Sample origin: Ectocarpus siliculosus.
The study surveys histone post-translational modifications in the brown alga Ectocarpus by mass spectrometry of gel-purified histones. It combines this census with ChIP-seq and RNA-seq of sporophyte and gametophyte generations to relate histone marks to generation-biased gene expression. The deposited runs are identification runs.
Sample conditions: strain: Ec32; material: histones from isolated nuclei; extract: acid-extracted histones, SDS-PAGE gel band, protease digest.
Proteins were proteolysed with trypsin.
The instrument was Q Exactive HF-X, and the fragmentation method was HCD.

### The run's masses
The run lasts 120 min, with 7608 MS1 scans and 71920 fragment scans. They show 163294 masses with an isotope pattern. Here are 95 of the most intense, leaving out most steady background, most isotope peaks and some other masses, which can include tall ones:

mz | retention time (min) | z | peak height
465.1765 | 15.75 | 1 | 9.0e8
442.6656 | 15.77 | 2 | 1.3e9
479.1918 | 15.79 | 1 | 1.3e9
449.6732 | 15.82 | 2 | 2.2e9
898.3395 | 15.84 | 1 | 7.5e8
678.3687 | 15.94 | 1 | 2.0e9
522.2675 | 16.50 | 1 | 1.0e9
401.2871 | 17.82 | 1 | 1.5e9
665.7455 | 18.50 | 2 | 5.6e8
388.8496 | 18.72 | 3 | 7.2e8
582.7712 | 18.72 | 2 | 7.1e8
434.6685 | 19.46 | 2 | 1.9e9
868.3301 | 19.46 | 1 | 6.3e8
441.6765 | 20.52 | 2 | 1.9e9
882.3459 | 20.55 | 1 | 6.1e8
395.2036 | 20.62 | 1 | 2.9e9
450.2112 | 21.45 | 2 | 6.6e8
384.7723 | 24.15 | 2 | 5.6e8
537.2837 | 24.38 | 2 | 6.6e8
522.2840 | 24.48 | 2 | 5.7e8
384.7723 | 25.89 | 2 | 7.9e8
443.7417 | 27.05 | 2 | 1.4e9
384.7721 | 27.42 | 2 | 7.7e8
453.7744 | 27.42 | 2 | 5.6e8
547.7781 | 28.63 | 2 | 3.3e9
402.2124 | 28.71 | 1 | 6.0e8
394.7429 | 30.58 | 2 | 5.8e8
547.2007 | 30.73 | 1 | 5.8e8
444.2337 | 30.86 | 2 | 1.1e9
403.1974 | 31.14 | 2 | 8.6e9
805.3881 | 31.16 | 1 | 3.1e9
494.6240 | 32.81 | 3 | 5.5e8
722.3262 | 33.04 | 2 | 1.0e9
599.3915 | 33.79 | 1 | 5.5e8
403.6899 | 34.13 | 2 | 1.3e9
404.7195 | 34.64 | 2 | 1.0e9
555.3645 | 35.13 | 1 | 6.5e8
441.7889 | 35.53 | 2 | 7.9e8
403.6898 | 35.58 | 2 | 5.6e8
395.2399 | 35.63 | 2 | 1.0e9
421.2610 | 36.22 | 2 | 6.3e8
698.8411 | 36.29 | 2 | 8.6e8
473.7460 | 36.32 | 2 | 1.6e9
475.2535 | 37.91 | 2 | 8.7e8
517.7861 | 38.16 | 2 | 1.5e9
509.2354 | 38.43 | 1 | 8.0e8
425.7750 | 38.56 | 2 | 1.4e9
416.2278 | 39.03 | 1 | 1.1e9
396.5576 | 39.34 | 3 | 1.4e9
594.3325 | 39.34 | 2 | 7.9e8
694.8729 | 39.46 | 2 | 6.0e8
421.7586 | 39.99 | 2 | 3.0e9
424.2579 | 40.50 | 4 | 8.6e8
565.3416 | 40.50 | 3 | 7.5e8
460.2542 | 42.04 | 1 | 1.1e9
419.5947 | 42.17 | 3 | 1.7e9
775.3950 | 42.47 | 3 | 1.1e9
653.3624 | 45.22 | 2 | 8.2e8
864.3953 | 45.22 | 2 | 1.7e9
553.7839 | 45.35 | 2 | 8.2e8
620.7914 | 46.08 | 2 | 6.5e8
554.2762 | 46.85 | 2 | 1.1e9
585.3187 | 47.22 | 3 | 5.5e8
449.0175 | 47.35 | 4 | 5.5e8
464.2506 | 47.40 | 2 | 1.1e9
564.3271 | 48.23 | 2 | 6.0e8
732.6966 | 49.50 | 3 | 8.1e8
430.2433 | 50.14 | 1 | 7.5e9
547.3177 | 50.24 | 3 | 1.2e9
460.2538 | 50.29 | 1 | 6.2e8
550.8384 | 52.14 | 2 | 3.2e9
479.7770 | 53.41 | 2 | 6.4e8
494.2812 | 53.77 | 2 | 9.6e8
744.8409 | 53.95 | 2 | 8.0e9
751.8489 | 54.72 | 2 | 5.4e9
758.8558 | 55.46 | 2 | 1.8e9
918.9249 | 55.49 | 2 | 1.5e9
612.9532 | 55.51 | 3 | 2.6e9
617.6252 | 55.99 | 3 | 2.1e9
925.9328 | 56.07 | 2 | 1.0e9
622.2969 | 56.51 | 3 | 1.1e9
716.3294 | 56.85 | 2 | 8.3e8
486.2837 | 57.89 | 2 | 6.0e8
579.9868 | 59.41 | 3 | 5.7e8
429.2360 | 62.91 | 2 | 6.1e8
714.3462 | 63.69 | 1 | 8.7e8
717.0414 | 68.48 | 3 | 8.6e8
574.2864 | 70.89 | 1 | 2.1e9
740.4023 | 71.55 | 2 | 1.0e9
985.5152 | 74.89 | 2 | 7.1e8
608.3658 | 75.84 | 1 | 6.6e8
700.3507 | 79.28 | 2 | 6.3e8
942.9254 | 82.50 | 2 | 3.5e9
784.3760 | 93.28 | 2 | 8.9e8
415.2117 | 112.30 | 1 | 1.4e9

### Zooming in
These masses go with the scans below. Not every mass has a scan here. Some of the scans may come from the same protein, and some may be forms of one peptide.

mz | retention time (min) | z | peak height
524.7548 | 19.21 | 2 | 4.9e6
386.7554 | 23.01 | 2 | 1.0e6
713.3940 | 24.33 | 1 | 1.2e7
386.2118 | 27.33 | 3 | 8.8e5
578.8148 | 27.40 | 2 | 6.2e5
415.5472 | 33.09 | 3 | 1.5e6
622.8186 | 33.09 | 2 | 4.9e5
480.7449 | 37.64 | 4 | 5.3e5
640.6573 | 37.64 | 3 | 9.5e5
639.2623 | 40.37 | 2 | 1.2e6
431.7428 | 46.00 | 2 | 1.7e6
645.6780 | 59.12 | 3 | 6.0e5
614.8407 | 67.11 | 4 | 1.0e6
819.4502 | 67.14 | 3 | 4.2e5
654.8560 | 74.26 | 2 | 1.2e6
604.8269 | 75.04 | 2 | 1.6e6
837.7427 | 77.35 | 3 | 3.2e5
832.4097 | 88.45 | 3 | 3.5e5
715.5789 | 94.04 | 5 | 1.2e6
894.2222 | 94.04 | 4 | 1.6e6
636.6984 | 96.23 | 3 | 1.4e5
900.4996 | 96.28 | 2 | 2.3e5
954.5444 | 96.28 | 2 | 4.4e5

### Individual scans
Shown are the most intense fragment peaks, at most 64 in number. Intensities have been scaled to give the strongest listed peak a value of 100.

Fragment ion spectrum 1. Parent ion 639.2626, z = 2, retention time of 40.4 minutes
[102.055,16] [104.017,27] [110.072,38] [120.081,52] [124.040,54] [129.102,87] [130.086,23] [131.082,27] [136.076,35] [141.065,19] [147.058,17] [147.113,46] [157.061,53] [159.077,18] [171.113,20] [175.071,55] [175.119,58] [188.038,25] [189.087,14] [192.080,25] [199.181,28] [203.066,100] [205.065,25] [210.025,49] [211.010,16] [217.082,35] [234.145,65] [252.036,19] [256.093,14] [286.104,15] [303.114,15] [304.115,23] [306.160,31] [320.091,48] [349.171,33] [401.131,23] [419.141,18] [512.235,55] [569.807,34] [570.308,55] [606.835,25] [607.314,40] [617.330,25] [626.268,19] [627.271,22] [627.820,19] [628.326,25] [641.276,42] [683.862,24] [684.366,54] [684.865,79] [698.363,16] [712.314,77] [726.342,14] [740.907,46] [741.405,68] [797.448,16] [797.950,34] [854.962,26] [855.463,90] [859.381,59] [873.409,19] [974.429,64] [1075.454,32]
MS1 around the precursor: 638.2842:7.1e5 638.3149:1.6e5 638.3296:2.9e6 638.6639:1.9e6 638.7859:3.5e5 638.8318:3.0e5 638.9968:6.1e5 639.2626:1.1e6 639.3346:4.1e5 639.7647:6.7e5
Peak identities:
y1 +K	147.11
y2 +S	234.15
y3 +D	349.17
y4 +Y	512.24
y5 +E	641.28
y6 +A	712.31
y7 +F	859.38
y9 +TD	1075.45
b2 +SD	203.07
b3 +T	304.12
b4 +D	419.14
y1-H2O	129.10
y1-NH3	130.09
b3-H2O	286.10
b4-H2O	401.13
a2	175.07
imm E	102.06
imm F	120.08
imm Y	136.08
Peptide: SDTDFAEYDSK (prob. 0.99)

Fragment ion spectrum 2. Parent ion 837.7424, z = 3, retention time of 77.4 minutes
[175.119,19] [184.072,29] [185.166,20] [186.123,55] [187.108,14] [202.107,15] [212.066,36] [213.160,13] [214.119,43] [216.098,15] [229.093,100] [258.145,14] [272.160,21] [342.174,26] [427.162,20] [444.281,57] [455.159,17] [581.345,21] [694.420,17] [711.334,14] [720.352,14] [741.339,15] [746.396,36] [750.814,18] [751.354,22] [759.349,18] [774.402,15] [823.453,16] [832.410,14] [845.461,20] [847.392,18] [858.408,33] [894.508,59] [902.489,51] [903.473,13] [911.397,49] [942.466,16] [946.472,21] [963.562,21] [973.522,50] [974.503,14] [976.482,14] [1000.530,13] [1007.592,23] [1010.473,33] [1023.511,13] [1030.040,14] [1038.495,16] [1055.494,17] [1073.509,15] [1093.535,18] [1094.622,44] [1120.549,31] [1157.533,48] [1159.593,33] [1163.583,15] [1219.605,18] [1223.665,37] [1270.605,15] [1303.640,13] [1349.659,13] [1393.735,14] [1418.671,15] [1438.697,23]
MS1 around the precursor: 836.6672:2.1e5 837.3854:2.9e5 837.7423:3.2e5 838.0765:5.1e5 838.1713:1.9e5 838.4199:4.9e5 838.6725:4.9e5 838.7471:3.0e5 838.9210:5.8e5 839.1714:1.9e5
Peak identities:
y7	751.35
y8 +C[Carbamidomethyl]	911.40
y9 +V	1010.47
y10 +F	1157.53
y11 +I	1270.61
y13 +PA	1438.70
b2 +NV	214.12
b7	759.35
b8 +V	858.41
b10 +SQ	1073.51
y2-H2O	258.15
y8-CH4SO	847.39
y10-CH4SO	1093.54
y13-NH3^2+	711.33
b7-H2O	741.34
b10-H2O	1055.49
a2	186.12
Peptide: NVLDSTEVSQPAIFVC[Carbamidomethyl]SM[Oxidation]AAVEK (prob. 0.90)
Likely interfering peptide: NNITGLVDYM[Oxidation]KNPTTYDGLESIAEIHPSIK/4 at m/z 838.17, with b2 229.09, b3 342.17, y4 444.28, y6 694.42, y8 894.51, y9 1007.59, y10 1094.62, y11 1223.67

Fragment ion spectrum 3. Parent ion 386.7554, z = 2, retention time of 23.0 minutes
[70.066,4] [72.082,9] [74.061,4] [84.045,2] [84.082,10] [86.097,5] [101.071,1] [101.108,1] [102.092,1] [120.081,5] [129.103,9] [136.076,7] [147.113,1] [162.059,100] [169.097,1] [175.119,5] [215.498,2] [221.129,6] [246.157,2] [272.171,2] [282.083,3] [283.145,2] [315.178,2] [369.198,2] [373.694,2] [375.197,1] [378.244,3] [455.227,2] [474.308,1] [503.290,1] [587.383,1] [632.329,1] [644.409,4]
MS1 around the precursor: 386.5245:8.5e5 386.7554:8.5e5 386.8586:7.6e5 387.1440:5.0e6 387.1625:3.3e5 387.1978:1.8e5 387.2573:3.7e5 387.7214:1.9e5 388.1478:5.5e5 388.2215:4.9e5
Peak identities:
y1 +R	175.12
y4 +VTV	474.31
y5 +L	587.38
y6 +G	644.41
b2-NH3	169.10
a1	101.11
precursor-NH3^2+	378.24
imm V	72.08
imm T	74.06
imm K-NH3	84.08
imm L/I	86.10
Peptide: KGLVTVR (prob. 0.90)

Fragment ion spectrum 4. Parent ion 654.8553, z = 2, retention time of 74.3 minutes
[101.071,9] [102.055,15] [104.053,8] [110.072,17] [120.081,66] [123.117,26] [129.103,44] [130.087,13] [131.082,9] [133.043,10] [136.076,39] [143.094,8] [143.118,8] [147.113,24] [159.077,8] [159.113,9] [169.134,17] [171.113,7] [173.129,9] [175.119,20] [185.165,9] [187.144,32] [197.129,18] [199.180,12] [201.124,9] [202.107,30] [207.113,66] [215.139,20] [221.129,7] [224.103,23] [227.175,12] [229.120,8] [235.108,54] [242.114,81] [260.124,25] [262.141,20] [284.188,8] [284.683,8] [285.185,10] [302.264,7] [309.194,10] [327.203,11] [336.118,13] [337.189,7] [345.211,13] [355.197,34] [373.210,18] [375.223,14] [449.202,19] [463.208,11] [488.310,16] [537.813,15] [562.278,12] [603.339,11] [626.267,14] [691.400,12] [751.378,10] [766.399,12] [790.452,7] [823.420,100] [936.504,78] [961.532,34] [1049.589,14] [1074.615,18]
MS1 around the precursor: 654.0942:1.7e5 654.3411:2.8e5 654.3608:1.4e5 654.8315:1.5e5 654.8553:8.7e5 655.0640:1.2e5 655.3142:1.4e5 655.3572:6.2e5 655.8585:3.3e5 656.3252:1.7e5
Peak identities:
y1 +K	147.11
y2 +D	262.14
y3 +L	375.22
y4 +L	488.31
y5 +D	603.34
y6 +Y	766.40
y7 +G	823.42
y8 +L	936.50
y9 +I	1049.59
b2 +AS	159.08
b3 +T	260.12
b4 +I	373.21
y1-H2O	129.10
y1-NH3	130.09
b3-H2O	242.11
b4-H2O	355.20
a2	131.08
a4	345.21
internal GYD	336.12
internal LGYD	449.20
imm Y	136.08
Peptide: ASTILGYDLLDK (prob. 0.99)

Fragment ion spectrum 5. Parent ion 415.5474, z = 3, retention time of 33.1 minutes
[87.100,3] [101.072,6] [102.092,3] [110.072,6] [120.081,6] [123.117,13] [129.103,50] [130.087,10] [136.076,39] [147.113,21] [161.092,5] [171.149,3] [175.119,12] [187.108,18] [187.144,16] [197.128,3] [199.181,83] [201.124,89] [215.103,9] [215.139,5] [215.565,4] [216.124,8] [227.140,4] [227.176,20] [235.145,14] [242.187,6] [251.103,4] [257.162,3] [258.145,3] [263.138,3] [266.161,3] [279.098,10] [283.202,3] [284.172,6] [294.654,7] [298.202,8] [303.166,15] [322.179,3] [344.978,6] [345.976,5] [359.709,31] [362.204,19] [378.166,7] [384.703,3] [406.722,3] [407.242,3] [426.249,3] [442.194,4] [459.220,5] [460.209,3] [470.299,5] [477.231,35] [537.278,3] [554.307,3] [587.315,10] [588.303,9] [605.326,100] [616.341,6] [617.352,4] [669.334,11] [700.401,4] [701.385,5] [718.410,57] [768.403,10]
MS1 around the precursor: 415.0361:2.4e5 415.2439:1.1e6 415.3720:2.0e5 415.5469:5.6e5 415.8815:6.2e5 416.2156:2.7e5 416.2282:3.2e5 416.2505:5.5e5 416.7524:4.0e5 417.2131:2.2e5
Peak identities:
y1 +K	147.11
y2 +H	284.17
y4 +AA	426.25
y5 +Q	554.31
y6 +D	669.33
y7 +V	768.40
y7^2+	384.70
b2 +VY	263.14
b3 +D	378.17
b4 +V	477.23
y1-H2O	129.10
y1-NH3	130.09
y2-H2O	266.16
y5-NH3	537.28
b4-H2O	459.22
a2	235.15
imm Q	101.07
imm H	110.07
imm Y	136.08
Peptide: VYDVVDQAAHK (prob. 0.99)

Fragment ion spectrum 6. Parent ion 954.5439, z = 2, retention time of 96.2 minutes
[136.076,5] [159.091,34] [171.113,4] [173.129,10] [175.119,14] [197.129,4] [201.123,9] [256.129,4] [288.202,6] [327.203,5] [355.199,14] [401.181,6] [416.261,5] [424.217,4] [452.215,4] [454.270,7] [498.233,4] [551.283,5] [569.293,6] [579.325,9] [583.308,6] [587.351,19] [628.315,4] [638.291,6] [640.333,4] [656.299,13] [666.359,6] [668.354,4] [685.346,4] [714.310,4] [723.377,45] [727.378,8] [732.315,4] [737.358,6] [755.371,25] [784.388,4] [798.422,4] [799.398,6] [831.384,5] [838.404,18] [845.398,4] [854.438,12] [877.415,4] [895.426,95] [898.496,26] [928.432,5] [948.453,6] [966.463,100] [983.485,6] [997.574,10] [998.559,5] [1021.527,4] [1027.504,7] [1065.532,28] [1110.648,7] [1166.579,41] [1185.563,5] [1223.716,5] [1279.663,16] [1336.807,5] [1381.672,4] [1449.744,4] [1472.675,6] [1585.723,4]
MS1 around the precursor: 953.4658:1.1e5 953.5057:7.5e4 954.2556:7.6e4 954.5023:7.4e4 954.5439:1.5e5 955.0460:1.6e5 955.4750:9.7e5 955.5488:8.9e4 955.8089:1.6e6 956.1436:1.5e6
Peak identities:
y1 +R	175.12
y5	587.35
y8 +PVD	898.50
y9 +V	997.57
y10 +L	1110.65
y11 +L	1223.72
y12 +L	1336.81
b7	685.35
b8 +L	798.42
Peptide: GDVNSVLLLVPVDPITTR (prob. 0.90)
Likely interfering peptide: VDWPSAVVEGGSSGSGLLTVAGDGSYQLR/3 at m/z 955.47, with y2 288.20, b3 401.18, y3 416.26, b4 498.23, y4 579.33, b6 656.30, y5 666.36, y6 723.38, b7 755.37, y7 838.40, b8 854.44, y8 895.43, y9 966.46, b9 983.49, y10 1065.53, y11 1166.58, y12 1279.66

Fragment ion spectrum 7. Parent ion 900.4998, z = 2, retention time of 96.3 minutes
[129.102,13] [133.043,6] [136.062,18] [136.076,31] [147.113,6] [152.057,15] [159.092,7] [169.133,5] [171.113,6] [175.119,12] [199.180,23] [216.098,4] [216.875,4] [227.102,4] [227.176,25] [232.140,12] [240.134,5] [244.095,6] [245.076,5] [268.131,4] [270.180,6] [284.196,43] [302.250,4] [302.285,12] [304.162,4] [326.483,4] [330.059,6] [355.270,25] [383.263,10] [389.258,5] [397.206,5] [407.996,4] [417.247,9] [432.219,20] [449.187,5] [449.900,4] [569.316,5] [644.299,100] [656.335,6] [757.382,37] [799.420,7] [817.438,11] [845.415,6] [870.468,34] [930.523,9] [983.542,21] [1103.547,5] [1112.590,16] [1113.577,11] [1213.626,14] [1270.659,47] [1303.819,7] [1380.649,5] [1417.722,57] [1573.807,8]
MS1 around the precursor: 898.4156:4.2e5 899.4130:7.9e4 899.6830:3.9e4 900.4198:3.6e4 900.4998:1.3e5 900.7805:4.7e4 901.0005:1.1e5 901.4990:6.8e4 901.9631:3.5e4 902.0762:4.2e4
Peak identities:
y1 +R	175.12
y2 +G	232.14
y4 +AE	432.22
y6 +PD	644.30
y7 +I	757.38
y8 +L	870.47
y9 +L	983.54
y10 +E	1112.59
y11 +T	1213.63
y12 +G	1270.66
y13 +F	1417.72
y15 +GV	1573.81
b2 +IL	227.18
b3 +G	284.20
b4 +V	383.26
b8	817.44
b9 +L	930.52
b8-H2O	799.42
a2	199.18
a4	355.27
internal LG	171.11
internal LGV	270.18
internal GVF	304.16
internal IPDA	397.21
internal LGVF	417.25
Peptide: ILGVFGTELLIPDAEGR (prob. 0.99)

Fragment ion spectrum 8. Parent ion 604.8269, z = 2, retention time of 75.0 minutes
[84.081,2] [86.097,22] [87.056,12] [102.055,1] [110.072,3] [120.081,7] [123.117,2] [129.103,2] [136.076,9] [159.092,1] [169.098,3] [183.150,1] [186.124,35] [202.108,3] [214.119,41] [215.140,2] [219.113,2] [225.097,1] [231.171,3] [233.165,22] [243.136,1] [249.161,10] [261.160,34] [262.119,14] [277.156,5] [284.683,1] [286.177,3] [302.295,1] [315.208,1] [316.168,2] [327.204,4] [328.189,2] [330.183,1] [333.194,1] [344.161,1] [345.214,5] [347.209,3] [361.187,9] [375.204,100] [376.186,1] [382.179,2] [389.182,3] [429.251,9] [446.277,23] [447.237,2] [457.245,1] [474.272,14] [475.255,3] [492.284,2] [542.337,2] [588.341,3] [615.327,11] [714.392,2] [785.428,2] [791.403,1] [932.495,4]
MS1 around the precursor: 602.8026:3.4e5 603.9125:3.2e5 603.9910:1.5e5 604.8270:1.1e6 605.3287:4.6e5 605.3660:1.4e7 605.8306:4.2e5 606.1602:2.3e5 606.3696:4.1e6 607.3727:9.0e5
Peak identities:
y3 +GGK	261.16
y4 +W	447.24
y6 +PA	615.33
y7 +V	714.39
y8 +A	785.43
y9 +F	932.50
b2 +IY	277.16
y1-H2O	129.10
y2-H2O	186.12
a2	249.16
internal YFA	382.18
imm K-NH3	84.08
imm L/I	86.10
imm F	120.08
imm Y	136.08
imm W	159.09
Peptide: IYFAVPAWGGK (prob. 0.99)

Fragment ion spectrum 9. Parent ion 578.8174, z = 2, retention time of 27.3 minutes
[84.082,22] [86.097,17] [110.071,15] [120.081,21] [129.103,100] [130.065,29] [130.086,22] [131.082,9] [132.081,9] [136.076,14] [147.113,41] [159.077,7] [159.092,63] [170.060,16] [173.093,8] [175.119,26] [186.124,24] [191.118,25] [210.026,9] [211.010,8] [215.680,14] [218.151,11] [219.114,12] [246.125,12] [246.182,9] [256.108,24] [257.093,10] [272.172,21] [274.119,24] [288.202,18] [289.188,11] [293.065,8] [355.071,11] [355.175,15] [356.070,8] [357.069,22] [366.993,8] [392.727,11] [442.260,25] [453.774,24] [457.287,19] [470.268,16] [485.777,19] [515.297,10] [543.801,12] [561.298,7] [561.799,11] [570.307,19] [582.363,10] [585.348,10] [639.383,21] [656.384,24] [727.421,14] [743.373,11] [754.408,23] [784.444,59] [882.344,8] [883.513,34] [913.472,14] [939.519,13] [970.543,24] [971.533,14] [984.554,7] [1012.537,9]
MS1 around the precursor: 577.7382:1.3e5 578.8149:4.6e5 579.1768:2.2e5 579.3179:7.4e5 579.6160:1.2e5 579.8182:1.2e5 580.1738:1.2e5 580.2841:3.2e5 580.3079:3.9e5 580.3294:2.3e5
Peak identities:
y1 +R	175.12
y2 +P	272.17
y4 +GK	457.29
y5 +Q	585.35
y6 +A	656.38
y7 +A	727.42
y8 +G	784.44
y8^2+	392.73
y9 +V	883.51
y9^2+	442.26
y10 +S	970.54
y10^2+	485.78
b2 +WS	274.12
b2-H2O	256.11
b3-H2O	355.18
a2	246.13
precursor-NH3^2+	570.31
imm K-NH3	84.08
imm W	159.09
Peptide: WSVGAAQGKPR (prob. 0.99)

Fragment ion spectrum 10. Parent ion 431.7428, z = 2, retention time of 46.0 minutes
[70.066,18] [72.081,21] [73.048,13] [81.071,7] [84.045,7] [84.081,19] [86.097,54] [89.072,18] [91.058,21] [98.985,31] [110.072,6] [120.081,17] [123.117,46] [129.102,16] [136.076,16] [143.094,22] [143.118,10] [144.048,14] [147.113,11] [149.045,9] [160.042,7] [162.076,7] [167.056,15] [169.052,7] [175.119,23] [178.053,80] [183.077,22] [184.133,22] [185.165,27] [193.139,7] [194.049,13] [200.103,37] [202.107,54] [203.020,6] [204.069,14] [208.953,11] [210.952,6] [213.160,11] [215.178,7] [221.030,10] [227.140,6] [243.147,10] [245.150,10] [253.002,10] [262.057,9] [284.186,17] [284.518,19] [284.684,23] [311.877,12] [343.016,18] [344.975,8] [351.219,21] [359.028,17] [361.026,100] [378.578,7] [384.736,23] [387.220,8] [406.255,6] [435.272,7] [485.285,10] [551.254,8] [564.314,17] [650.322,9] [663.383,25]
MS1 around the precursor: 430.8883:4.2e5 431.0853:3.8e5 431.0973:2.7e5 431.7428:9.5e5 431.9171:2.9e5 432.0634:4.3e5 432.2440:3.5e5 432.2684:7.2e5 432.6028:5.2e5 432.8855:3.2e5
Peak identities:
y1 +R	175.12
y3 +LF	435.27
y4 +E	564.31
y5 +V	663.38
b2 +AQ	200.10
y6-H2O^2+	387.22
b2-NH3	183.08
imm V	72.08
imm E-H2O	84.05
imm L/I	86.10
imm F	120.08
Peptide: AQVELFR (prob. 0.90)

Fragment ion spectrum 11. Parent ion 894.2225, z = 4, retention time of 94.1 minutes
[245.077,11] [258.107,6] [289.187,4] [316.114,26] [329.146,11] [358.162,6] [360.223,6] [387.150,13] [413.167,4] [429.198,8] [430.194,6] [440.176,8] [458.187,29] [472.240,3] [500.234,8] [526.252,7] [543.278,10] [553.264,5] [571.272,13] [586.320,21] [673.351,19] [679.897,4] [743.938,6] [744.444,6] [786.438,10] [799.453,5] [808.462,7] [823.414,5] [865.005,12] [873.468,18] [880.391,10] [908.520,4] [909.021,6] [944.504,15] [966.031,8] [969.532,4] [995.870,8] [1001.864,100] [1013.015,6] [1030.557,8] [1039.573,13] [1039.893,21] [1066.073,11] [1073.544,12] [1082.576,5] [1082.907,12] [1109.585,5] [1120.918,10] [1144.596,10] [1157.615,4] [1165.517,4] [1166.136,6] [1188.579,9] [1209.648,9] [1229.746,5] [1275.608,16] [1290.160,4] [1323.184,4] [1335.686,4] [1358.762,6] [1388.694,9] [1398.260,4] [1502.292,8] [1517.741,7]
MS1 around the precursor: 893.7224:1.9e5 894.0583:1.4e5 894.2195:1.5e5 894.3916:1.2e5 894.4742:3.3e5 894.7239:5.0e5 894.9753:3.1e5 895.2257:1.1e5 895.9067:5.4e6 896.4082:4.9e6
Peak identities:
y3 +AAK	289.19
y4 +A	360.22
y6 +PE	586.32
y7 +S	673.35
y8 +L	786.44
y9 +S	873.47
y10 +A	944.50
y11 +E	1073.54
y12 +D	1188.58
y13 +S	1275.61
y14 +L	1388.69
y15 +E	1517.74
y16^2+ +K	823.41
y19^2+ +HIE	1013.02
y24^2+	1290.16
y27^3+ +LTL	969.53
y28^2+ +P	1502.29
y28^3+	1001.86
y29^3+ +I	1039.57
y30^3+ +E	1082.58
y31^3+ +D	1120.92
y32^3+ +A	1144.60
b4	329.15
b5 +E	458.19
b6 +I	571.27
y5-NH3	472.24
b5-H2O	440.18
b6-H2O	553.26
a5	430.19
a6	543.28
internal DE	245.08
internal AAD	258.11
internal ADE	316.11
internal DEI	358.16
internal AADE	387.15
internal ADEI	429.20
y30^3+ iso1	1082.91
Peptide: AAADEIPLTLAVLRDHIEKELSDEASLSPEAAAK (prob. 0.99)

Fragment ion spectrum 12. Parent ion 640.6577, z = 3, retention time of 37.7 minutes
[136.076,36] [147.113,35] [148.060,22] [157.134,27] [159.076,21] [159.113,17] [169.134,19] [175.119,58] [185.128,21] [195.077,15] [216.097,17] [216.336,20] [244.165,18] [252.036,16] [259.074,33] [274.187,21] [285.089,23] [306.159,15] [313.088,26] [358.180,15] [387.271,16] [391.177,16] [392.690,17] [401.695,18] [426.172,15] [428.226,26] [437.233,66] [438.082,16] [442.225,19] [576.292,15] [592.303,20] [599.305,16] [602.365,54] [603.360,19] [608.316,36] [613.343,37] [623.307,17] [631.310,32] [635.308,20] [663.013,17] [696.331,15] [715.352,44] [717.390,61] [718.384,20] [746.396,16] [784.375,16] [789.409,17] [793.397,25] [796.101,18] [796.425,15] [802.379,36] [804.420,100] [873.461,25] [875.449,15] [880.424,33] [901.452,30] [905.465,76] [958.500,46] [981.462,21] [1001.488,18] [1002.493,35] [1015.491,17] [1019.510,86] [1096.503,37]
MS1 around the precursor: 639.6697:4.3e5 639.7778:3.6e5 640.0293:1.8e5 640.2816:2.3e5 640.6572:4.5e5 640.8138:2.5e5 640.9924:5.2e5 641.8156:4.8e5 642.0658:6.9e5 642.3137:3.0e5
Peak identities:
y1 +R	175.12
y2 +V	274.19
y3 +L	387.27
y5 +SQ	602.37
y6 +D	717.39
y7 +S	804.42
y8 +T	905.47
y9 +N	1019.51
b5	715.35
b5^2+	358.18
b6 +S	802.38
b6^2+	401.70
b7 +V	901.45
b8 +N	1015.49
y9-NH3	1002.49
b6-H2O	784.38
b6-H2O^2+	392.69
b7-H2O^2+	442.23
a7	873.46
internal NT	216.10
Peptide: RKEWDSVNTSDSQLVR (prob. 0.99)

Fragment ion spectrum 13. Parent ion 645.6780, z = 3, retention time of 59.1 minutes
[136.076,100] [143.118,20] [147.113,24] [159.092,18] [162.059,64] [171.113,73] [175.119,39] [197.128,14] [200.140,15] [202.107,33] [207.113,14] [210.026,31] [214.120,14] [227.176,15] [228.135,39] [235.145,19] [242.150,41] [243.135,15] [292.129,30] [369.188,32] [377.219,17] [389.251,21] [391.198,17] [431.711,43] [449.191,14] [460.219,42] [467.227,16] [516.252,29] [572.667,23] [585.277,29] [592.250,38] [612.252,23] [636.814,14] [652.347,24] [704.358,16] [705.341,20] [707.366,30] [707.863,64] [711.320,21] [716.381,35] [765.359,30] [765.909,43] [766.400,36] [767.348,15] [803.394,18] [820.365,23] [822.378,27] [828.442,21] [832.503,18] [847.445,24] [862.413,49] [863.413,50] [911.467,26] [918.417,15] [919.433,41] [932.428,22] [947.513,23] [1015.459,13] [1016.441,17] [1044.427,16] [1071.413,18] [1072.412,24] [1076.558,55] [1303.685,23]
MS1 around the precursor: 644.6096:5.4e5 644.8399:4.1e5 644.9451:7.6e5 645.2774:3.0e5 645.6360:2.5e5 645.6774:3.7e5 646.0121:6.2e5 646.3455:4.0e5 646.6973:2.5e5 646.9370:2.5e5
Peak identities:
y1 +R	175.12
y3 +TL	389.25
y8	947.51
y9 +E	1076.56
y11 +NI	1303.69
y11^2+	652.35
y12^2+ +Q	716.38
y13^2+ +V	765.91
y14^2+ +Y	847.45
y16^2+ +GA	911.47
b2 +LG	171.11
b3 +A	242.15
y12-H2O^2+	707.37
y12-NH3^2+	707.86
a2	143.12
internal GAY	292.13
internal YVQ	391.20
imm Y	136.08
Peptide: LGAYVQNIEDSDKITLR (prob. 0.99)

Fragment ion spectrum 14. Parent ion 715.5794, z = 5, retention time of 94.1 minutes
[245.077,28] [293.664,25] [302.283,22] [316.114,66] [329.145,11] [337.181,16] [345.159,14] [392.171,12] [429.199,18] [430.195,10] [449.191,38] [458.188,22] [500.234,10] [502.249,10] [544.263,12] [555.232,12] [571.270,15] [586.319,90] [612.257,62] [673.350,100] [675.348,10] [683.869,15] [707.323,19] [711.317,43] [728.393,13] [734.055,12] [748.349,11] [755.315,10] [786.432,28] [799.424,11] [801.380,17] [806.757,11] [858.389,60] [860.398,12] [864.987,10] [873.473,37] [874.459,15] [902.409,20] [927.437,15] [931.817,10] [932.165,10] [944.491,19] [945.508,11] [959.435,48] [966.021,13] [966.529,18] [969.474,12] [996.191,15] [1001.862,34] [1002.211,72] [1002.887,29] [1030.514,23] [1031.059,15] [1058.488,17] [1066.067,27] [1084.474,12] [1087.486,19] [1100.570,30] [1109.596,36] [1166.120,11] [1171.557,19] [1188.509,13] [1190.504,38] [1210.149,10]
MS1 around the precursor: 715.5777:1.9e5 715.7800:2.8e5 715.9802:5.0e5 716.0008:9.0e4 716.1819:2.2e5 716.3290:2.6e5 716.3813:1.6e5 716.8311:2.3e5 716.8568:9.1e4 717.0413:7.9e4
Same neutral mass as scan 11, at another charge and at about the same time. The peaks in common include that scan's b5, b6, y6, y7, y8, y9, y10 and y28^3+.
Peak identities:
y6	586.32
y6^2+	293.66
y7 +S	673.35
y7^2+	337.18
y8 +L	786.43
y9 +S	873.47
y10 +A	944.49
y26^3+	931.82
y28^3+ +PL	1001.86
b4	329.15
b5 +E	458.19
b6 +I	571.27
y12-NH3	1171.56
a5	430.20
internal ADE	316.11
internal ADEI	429.20
Peptide: AAADEIPLTLAVLRDHIEKELSDEASLSPEAAAK (prob. 0.90)

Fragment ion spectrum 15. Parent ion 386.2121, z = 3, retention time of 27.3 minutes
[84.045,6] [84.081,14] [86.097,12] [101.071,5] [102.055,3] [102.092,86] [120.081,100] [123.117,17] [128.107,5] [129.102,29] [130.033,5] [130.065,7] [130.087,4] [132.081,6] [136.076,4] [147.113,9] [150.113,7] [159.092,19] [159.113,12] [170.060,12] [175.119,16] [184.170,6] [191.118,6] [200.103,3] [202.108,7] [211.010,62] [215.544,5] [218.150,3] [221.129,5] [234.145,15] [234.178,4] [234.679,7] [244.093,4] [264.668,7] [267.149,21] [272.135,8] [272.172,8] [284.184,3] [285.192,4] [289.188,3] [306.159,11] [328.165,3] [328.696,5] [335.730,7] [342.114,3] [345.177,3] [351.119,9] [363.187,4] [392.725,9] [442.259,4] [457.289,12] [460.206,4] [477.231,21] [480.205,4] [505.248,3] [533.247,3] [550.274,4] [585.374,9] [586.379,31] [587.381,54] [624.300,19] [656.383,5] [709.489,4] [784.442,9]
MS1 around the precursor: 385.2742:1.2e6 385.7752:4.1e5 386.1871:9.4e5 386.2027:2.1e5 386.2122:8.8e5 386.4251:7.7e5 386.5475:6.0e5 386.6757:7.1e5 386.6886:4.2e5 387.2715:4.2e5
The same neutral mass as scan 9, at another charge and at about the same time. Recurring here: that scan's y1, y2, y4, y6, y8, y8^2+ and y9^2+.
Peak identities:
y1 +R	175.12
y2 +P	272.17
y4 +GK	457.29
y6 +AQ	656.38
y6^2+	328.70
y8 +GA	784.44
y8^2+	392.73
y9^2+ +V	442.26
imm Q-NH3	84.05
imm K-NH3	84.08
imm Q	101.07
imm W	159.09
Peptide: WSVGAAQGKPR (prob. 0.90)

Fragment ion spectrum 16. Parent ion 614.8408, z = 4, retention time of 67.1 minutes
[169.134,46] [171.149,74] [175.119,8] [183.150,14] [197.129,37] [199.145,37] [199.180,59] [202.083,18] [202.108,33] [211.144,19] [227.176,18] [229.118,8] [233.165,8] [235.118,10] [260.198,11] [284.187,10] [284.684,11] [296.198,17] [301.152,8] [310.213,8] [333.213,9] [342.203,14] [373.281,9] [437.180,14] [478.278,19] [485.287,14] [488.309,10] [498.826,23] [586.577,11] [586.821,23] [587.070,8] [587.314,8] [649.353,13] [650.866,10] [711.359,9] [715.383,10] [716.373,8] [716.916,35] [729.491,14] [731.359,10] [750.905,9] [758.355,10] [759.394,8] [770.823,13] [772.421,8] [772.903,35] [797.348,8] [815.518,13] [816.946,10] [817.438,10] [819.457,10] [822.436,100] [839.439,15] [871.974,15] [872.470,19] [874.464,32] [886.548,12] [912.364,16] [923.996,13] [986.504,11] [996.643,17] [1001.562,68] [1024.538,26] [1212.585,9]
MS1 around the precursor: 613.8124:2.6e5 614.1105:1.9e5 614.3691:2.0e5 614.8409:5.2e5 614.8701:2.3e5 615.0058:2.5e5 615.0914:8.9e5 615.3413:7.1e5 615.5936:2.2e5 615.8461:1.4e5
Peak identities:
y2 +LK	260.20
y3 +I	373.28
y4 +D	488.31
y6 +IK	729.49
y9 +PAV	996.64
y9^2+	498.83
y13^2+	716.92
y13^3+	478.28
y15^2+ +AE	816.95
y16^2+ +D	874.46
y17^2+ +V	924.00
y20^3+ +VSN	716.37
b2 +IP	211.14
b3 +V	310.21
b10	1024.54
y14-H2O^2+	772.42
a2	183.15
precursor^3+	819.46
internal PVV	296.20
internal VSN	301.15
internal DIL	342.20
internal PHSD	437.18
Peptide: IPVVSNVDAEPHSDPAVIKDILK (prob. 0.99)

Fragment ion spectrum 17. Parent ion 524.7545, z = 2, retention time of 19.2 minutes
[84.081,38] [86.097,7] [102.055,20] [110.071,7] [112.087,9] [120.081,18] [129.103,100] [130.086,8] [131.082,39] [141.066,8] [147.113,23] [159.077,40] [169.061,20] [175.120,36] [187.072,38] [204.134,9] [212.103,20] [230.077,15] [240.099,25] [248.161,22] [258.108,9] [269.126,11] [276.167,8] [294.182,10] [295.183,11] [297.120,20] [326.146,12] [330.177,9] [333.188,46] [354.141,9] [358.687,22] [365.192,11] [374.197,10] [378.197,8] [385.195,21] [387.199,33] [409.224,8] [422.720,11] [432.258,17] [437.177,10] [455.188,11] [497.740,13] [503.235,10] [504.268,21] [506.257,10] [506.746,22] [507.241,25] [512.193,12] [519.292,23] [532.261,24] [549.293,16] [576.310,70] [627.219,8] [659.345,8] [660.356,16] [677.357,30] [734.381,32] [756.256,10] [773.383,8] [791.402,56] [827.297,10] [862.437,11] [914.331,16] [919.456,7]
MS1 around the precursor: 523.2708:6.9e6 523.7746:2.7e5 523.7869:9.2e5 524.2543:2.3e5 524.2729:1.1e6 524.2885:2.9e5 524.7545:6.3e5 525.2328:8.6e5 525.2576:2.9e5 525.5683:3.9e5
Peak identities: no ion series assigned
Peptide: not identified

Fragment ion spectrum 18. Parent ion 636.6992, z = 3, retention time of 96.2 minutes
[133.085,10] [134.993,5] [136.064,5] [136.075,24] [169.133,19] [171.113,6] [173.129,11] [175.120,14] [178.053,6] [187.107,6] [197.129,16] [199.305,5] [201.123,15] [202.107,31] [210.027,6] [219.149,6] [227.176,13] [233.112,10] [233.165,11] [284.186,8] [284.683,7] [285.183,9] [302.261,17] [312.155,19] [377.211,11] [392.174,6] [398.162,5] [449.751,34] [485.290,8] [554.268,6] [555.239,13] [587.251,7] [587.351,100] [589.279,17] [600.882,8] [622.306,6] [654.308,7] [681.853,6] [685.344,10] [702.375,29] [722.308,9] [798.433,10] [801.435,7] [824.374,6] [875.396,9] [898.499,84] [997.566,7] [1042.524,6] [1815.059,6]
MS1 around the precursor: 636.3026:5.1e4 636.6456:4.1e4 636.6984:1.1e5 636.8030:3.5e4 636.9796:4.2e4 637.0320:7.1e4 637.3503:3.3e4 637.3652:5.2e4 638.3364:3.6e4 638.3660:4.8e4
Same neutral mass as scan 6, in a different charge state and at about the same time. The peaks in common include scan 6's b7, b8, y1, y5, y8 and y9.
Peak identities:
y1 +R	175.12
y3 +TT	377.21
y5 +PI	587.35
y6 +D	702.38
y7 +V	801.44
y8 +P	898.50
y8^2+	449.75
y9 +V	997.57
b7	685.34
b8 +L	798.43
b6-H2O	554.27
b6-NH3	555.24
internal VP-CO	169.13
internal SV	187.11
internal VP	197.13
internal LL	227.18
internal PVD	312.16
Peptide: GDVNSVLLLVPVDPITTR (prob. 0.99)

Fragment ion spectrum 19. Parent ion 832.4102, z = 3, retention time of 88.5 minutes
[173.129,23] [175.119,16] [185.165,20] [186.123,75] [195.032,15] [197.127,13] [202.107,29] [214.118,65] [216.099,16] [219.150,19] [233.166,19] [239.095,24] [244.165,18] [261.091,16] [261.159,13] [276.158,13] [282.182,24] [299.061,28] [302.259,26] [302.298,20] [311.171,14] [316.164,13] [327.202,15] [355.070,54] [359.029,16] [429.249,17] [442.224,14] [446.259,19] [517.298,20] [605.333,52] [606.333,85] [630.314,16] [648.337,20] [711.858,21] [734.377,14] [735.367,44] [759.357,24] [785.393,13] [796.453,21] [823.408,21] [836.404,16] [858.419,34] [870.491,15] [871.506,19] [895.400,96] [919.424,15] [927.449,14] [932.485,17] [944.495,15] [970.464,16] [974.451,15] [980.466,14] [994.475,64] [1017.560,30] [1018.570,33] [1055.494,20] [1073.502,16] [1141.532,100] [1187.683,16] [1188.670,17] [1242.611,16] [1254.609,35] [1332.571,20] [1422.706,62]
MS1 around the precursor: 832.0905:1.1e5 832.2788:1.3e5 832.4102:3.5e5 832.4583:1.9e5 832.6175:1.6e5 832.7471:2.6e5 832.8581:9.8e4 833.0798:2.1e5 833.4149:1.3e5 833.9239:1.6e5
Against scan 2, the neutral mass is about 16.00 Da lighter. Shared peaks include that scan's b2, b7, b8 and b10. Shifted by that mass: that scan's y7 to 735.37, y8 to 895.40, y9 to 994.48, y10 to 1141.53, y11 to 1254.61.
Peak identities:
y2 +EK	276.16
y4 +AV	446.26
y5 +A	517.30
y6 +M	648.34
y7 +S	735.37
y8 +C[Carbamidomethyl]	895.40
y9 +V	994.48
y10 +F	1141.53
y11 +I	1254.61
y13 +PA	1422.71
y13^2+	711.86
b2 +NV	214.12
b3 +L	327.20
b4 +D	442.22
b6 +ST	630.31
b7 +E	759.36
b8 +V	858.42
b10 +SQ	1073.50
y6-NH3^2+	316.16
b9-H2O	927.45
b10-H2O	1055.49
a2	186.12
internal SQ	216.10
internal IF-CO	233.17
internal IF	261.16
internal PAI	282.18
internal PAIF	429.25
Peptide: NVLDSTEVSQPAIFVC[Carbamidomethyl]SMAAVEK (prob. 0.99)

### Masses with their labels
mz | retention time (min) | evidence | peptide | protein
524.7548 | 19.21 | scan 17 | not assigned | -
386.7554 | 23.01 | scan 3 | KGLVTVR | Uncharacterized protein (D7FKV4)
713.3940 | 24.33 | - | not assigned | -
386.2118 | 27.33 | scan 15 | WSVGAAQGKPR | Uncharacterized protein (D7FKV4)
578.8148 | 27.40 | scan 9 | WSVGAAQGKPR | Uncharacterized protein (D7FKV4)
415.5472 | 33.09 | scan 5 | VYDVVDQAAHK | START domain-containing protein (D8LQJ8)
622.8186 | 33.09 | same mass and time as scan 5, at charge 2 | VYDVVDQAAHK | START domain-containing protein (D8LQJ8)
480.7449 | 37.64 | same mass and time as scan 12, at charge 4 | RKEWDSVNTSDSQLVR | START domain-containing protein (D8LQJ8)
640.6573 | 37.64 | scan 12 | RKEWDSVNTSDSQLVR | START domain-containing protein (D8LQJ8)
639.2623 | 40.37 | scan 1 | SDTDFAEYDSK | Malonyl-CoA:ACP transacylase (D8LN46)
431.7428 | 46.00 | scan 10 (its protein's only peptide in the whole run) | AQVELFR | Uncharacterized protein (D7G360) (rests on one peptide)
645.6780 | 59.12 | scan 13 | LGAYVQNIEDSDKITLR | START domain-containing protein (D8LQJ8)
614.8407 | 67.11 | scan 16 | IPVVSNVDAEPHSDPAVIKDILK | Malonyl-CoA:ACP transacylase (D8LN46)
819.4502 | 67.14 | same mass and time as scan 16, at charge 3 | IPVVSNVDAEPHSDPAVIKDILK | Malonyl-CoA:ACP transacylase (D8LN46)
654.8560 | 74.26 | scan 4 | ASTILGYDLLDK | Malonyl-CoA:ACP transacylase (D8LN46)
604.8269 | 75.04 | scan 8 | IYFAVPAWGGK | Uncharacterized protein (D7FKV4)
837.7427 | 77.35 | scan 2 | NVLDSTEVSQPAIFVC[Carbamidomethyl]SM[Oxidation]AAVEK | Malonyl-CoA:ACP transacylase (D8LN46)
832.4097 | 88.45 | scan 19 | NVLDSTEVSQPAIFVC[Carbamidomethyl]SMAAVEK | Malonyl-CoA:ACP transacylase (D8LN46)
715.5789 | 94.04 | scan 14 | AAADEIPLTLAVLRDHIEKELSDEASLSPEAAAK | START domain-containing protein (D8LQJ8)
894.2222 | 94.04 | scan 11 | AAADEIPLTLAVLRDHIEKELSDEASLSPEAAAK | START domain-containing protein (D8LQJ8)
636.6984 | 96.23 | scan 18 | GDVNSVLLLVPVDPITTR | START domain-containing protein (D8LQJ8)
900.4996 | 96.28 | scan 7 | ILGVFGTELLIPDAEGR | Uncharacterized protein (D7FKV4)
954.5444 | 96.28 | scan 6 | GDVNSVLLLVPVDPITTR | START domain-containing protein (D8LQJ8)

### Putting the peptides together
- Scans 1, 2, 4, 16 and 19: 4 peptides of Malonyl-CoA:ACP transacylase (Esi_0043_0063, D8LN46). These scans cover residues 4-14, 47-58, 65-87 and 244-266 of its 317 residues.
- Scans 3, 7, 8, 9 and 15: 4 peptides of Uncharacterized protein (Esi_0149_0035, D7FKV4). These scans cover residues 70-80, 116-126, 130-136 and 148-164 of its 184 residues.
- Scans 5, 6, 11, 12, 13, 14 and 18: 5 peptides of START domain-containing protein (Esi_0006_0149, D8LQJ8). These scans cover residues 35-51, 59-69, 101-116, 181-198 and 218-251 of its 253 residues.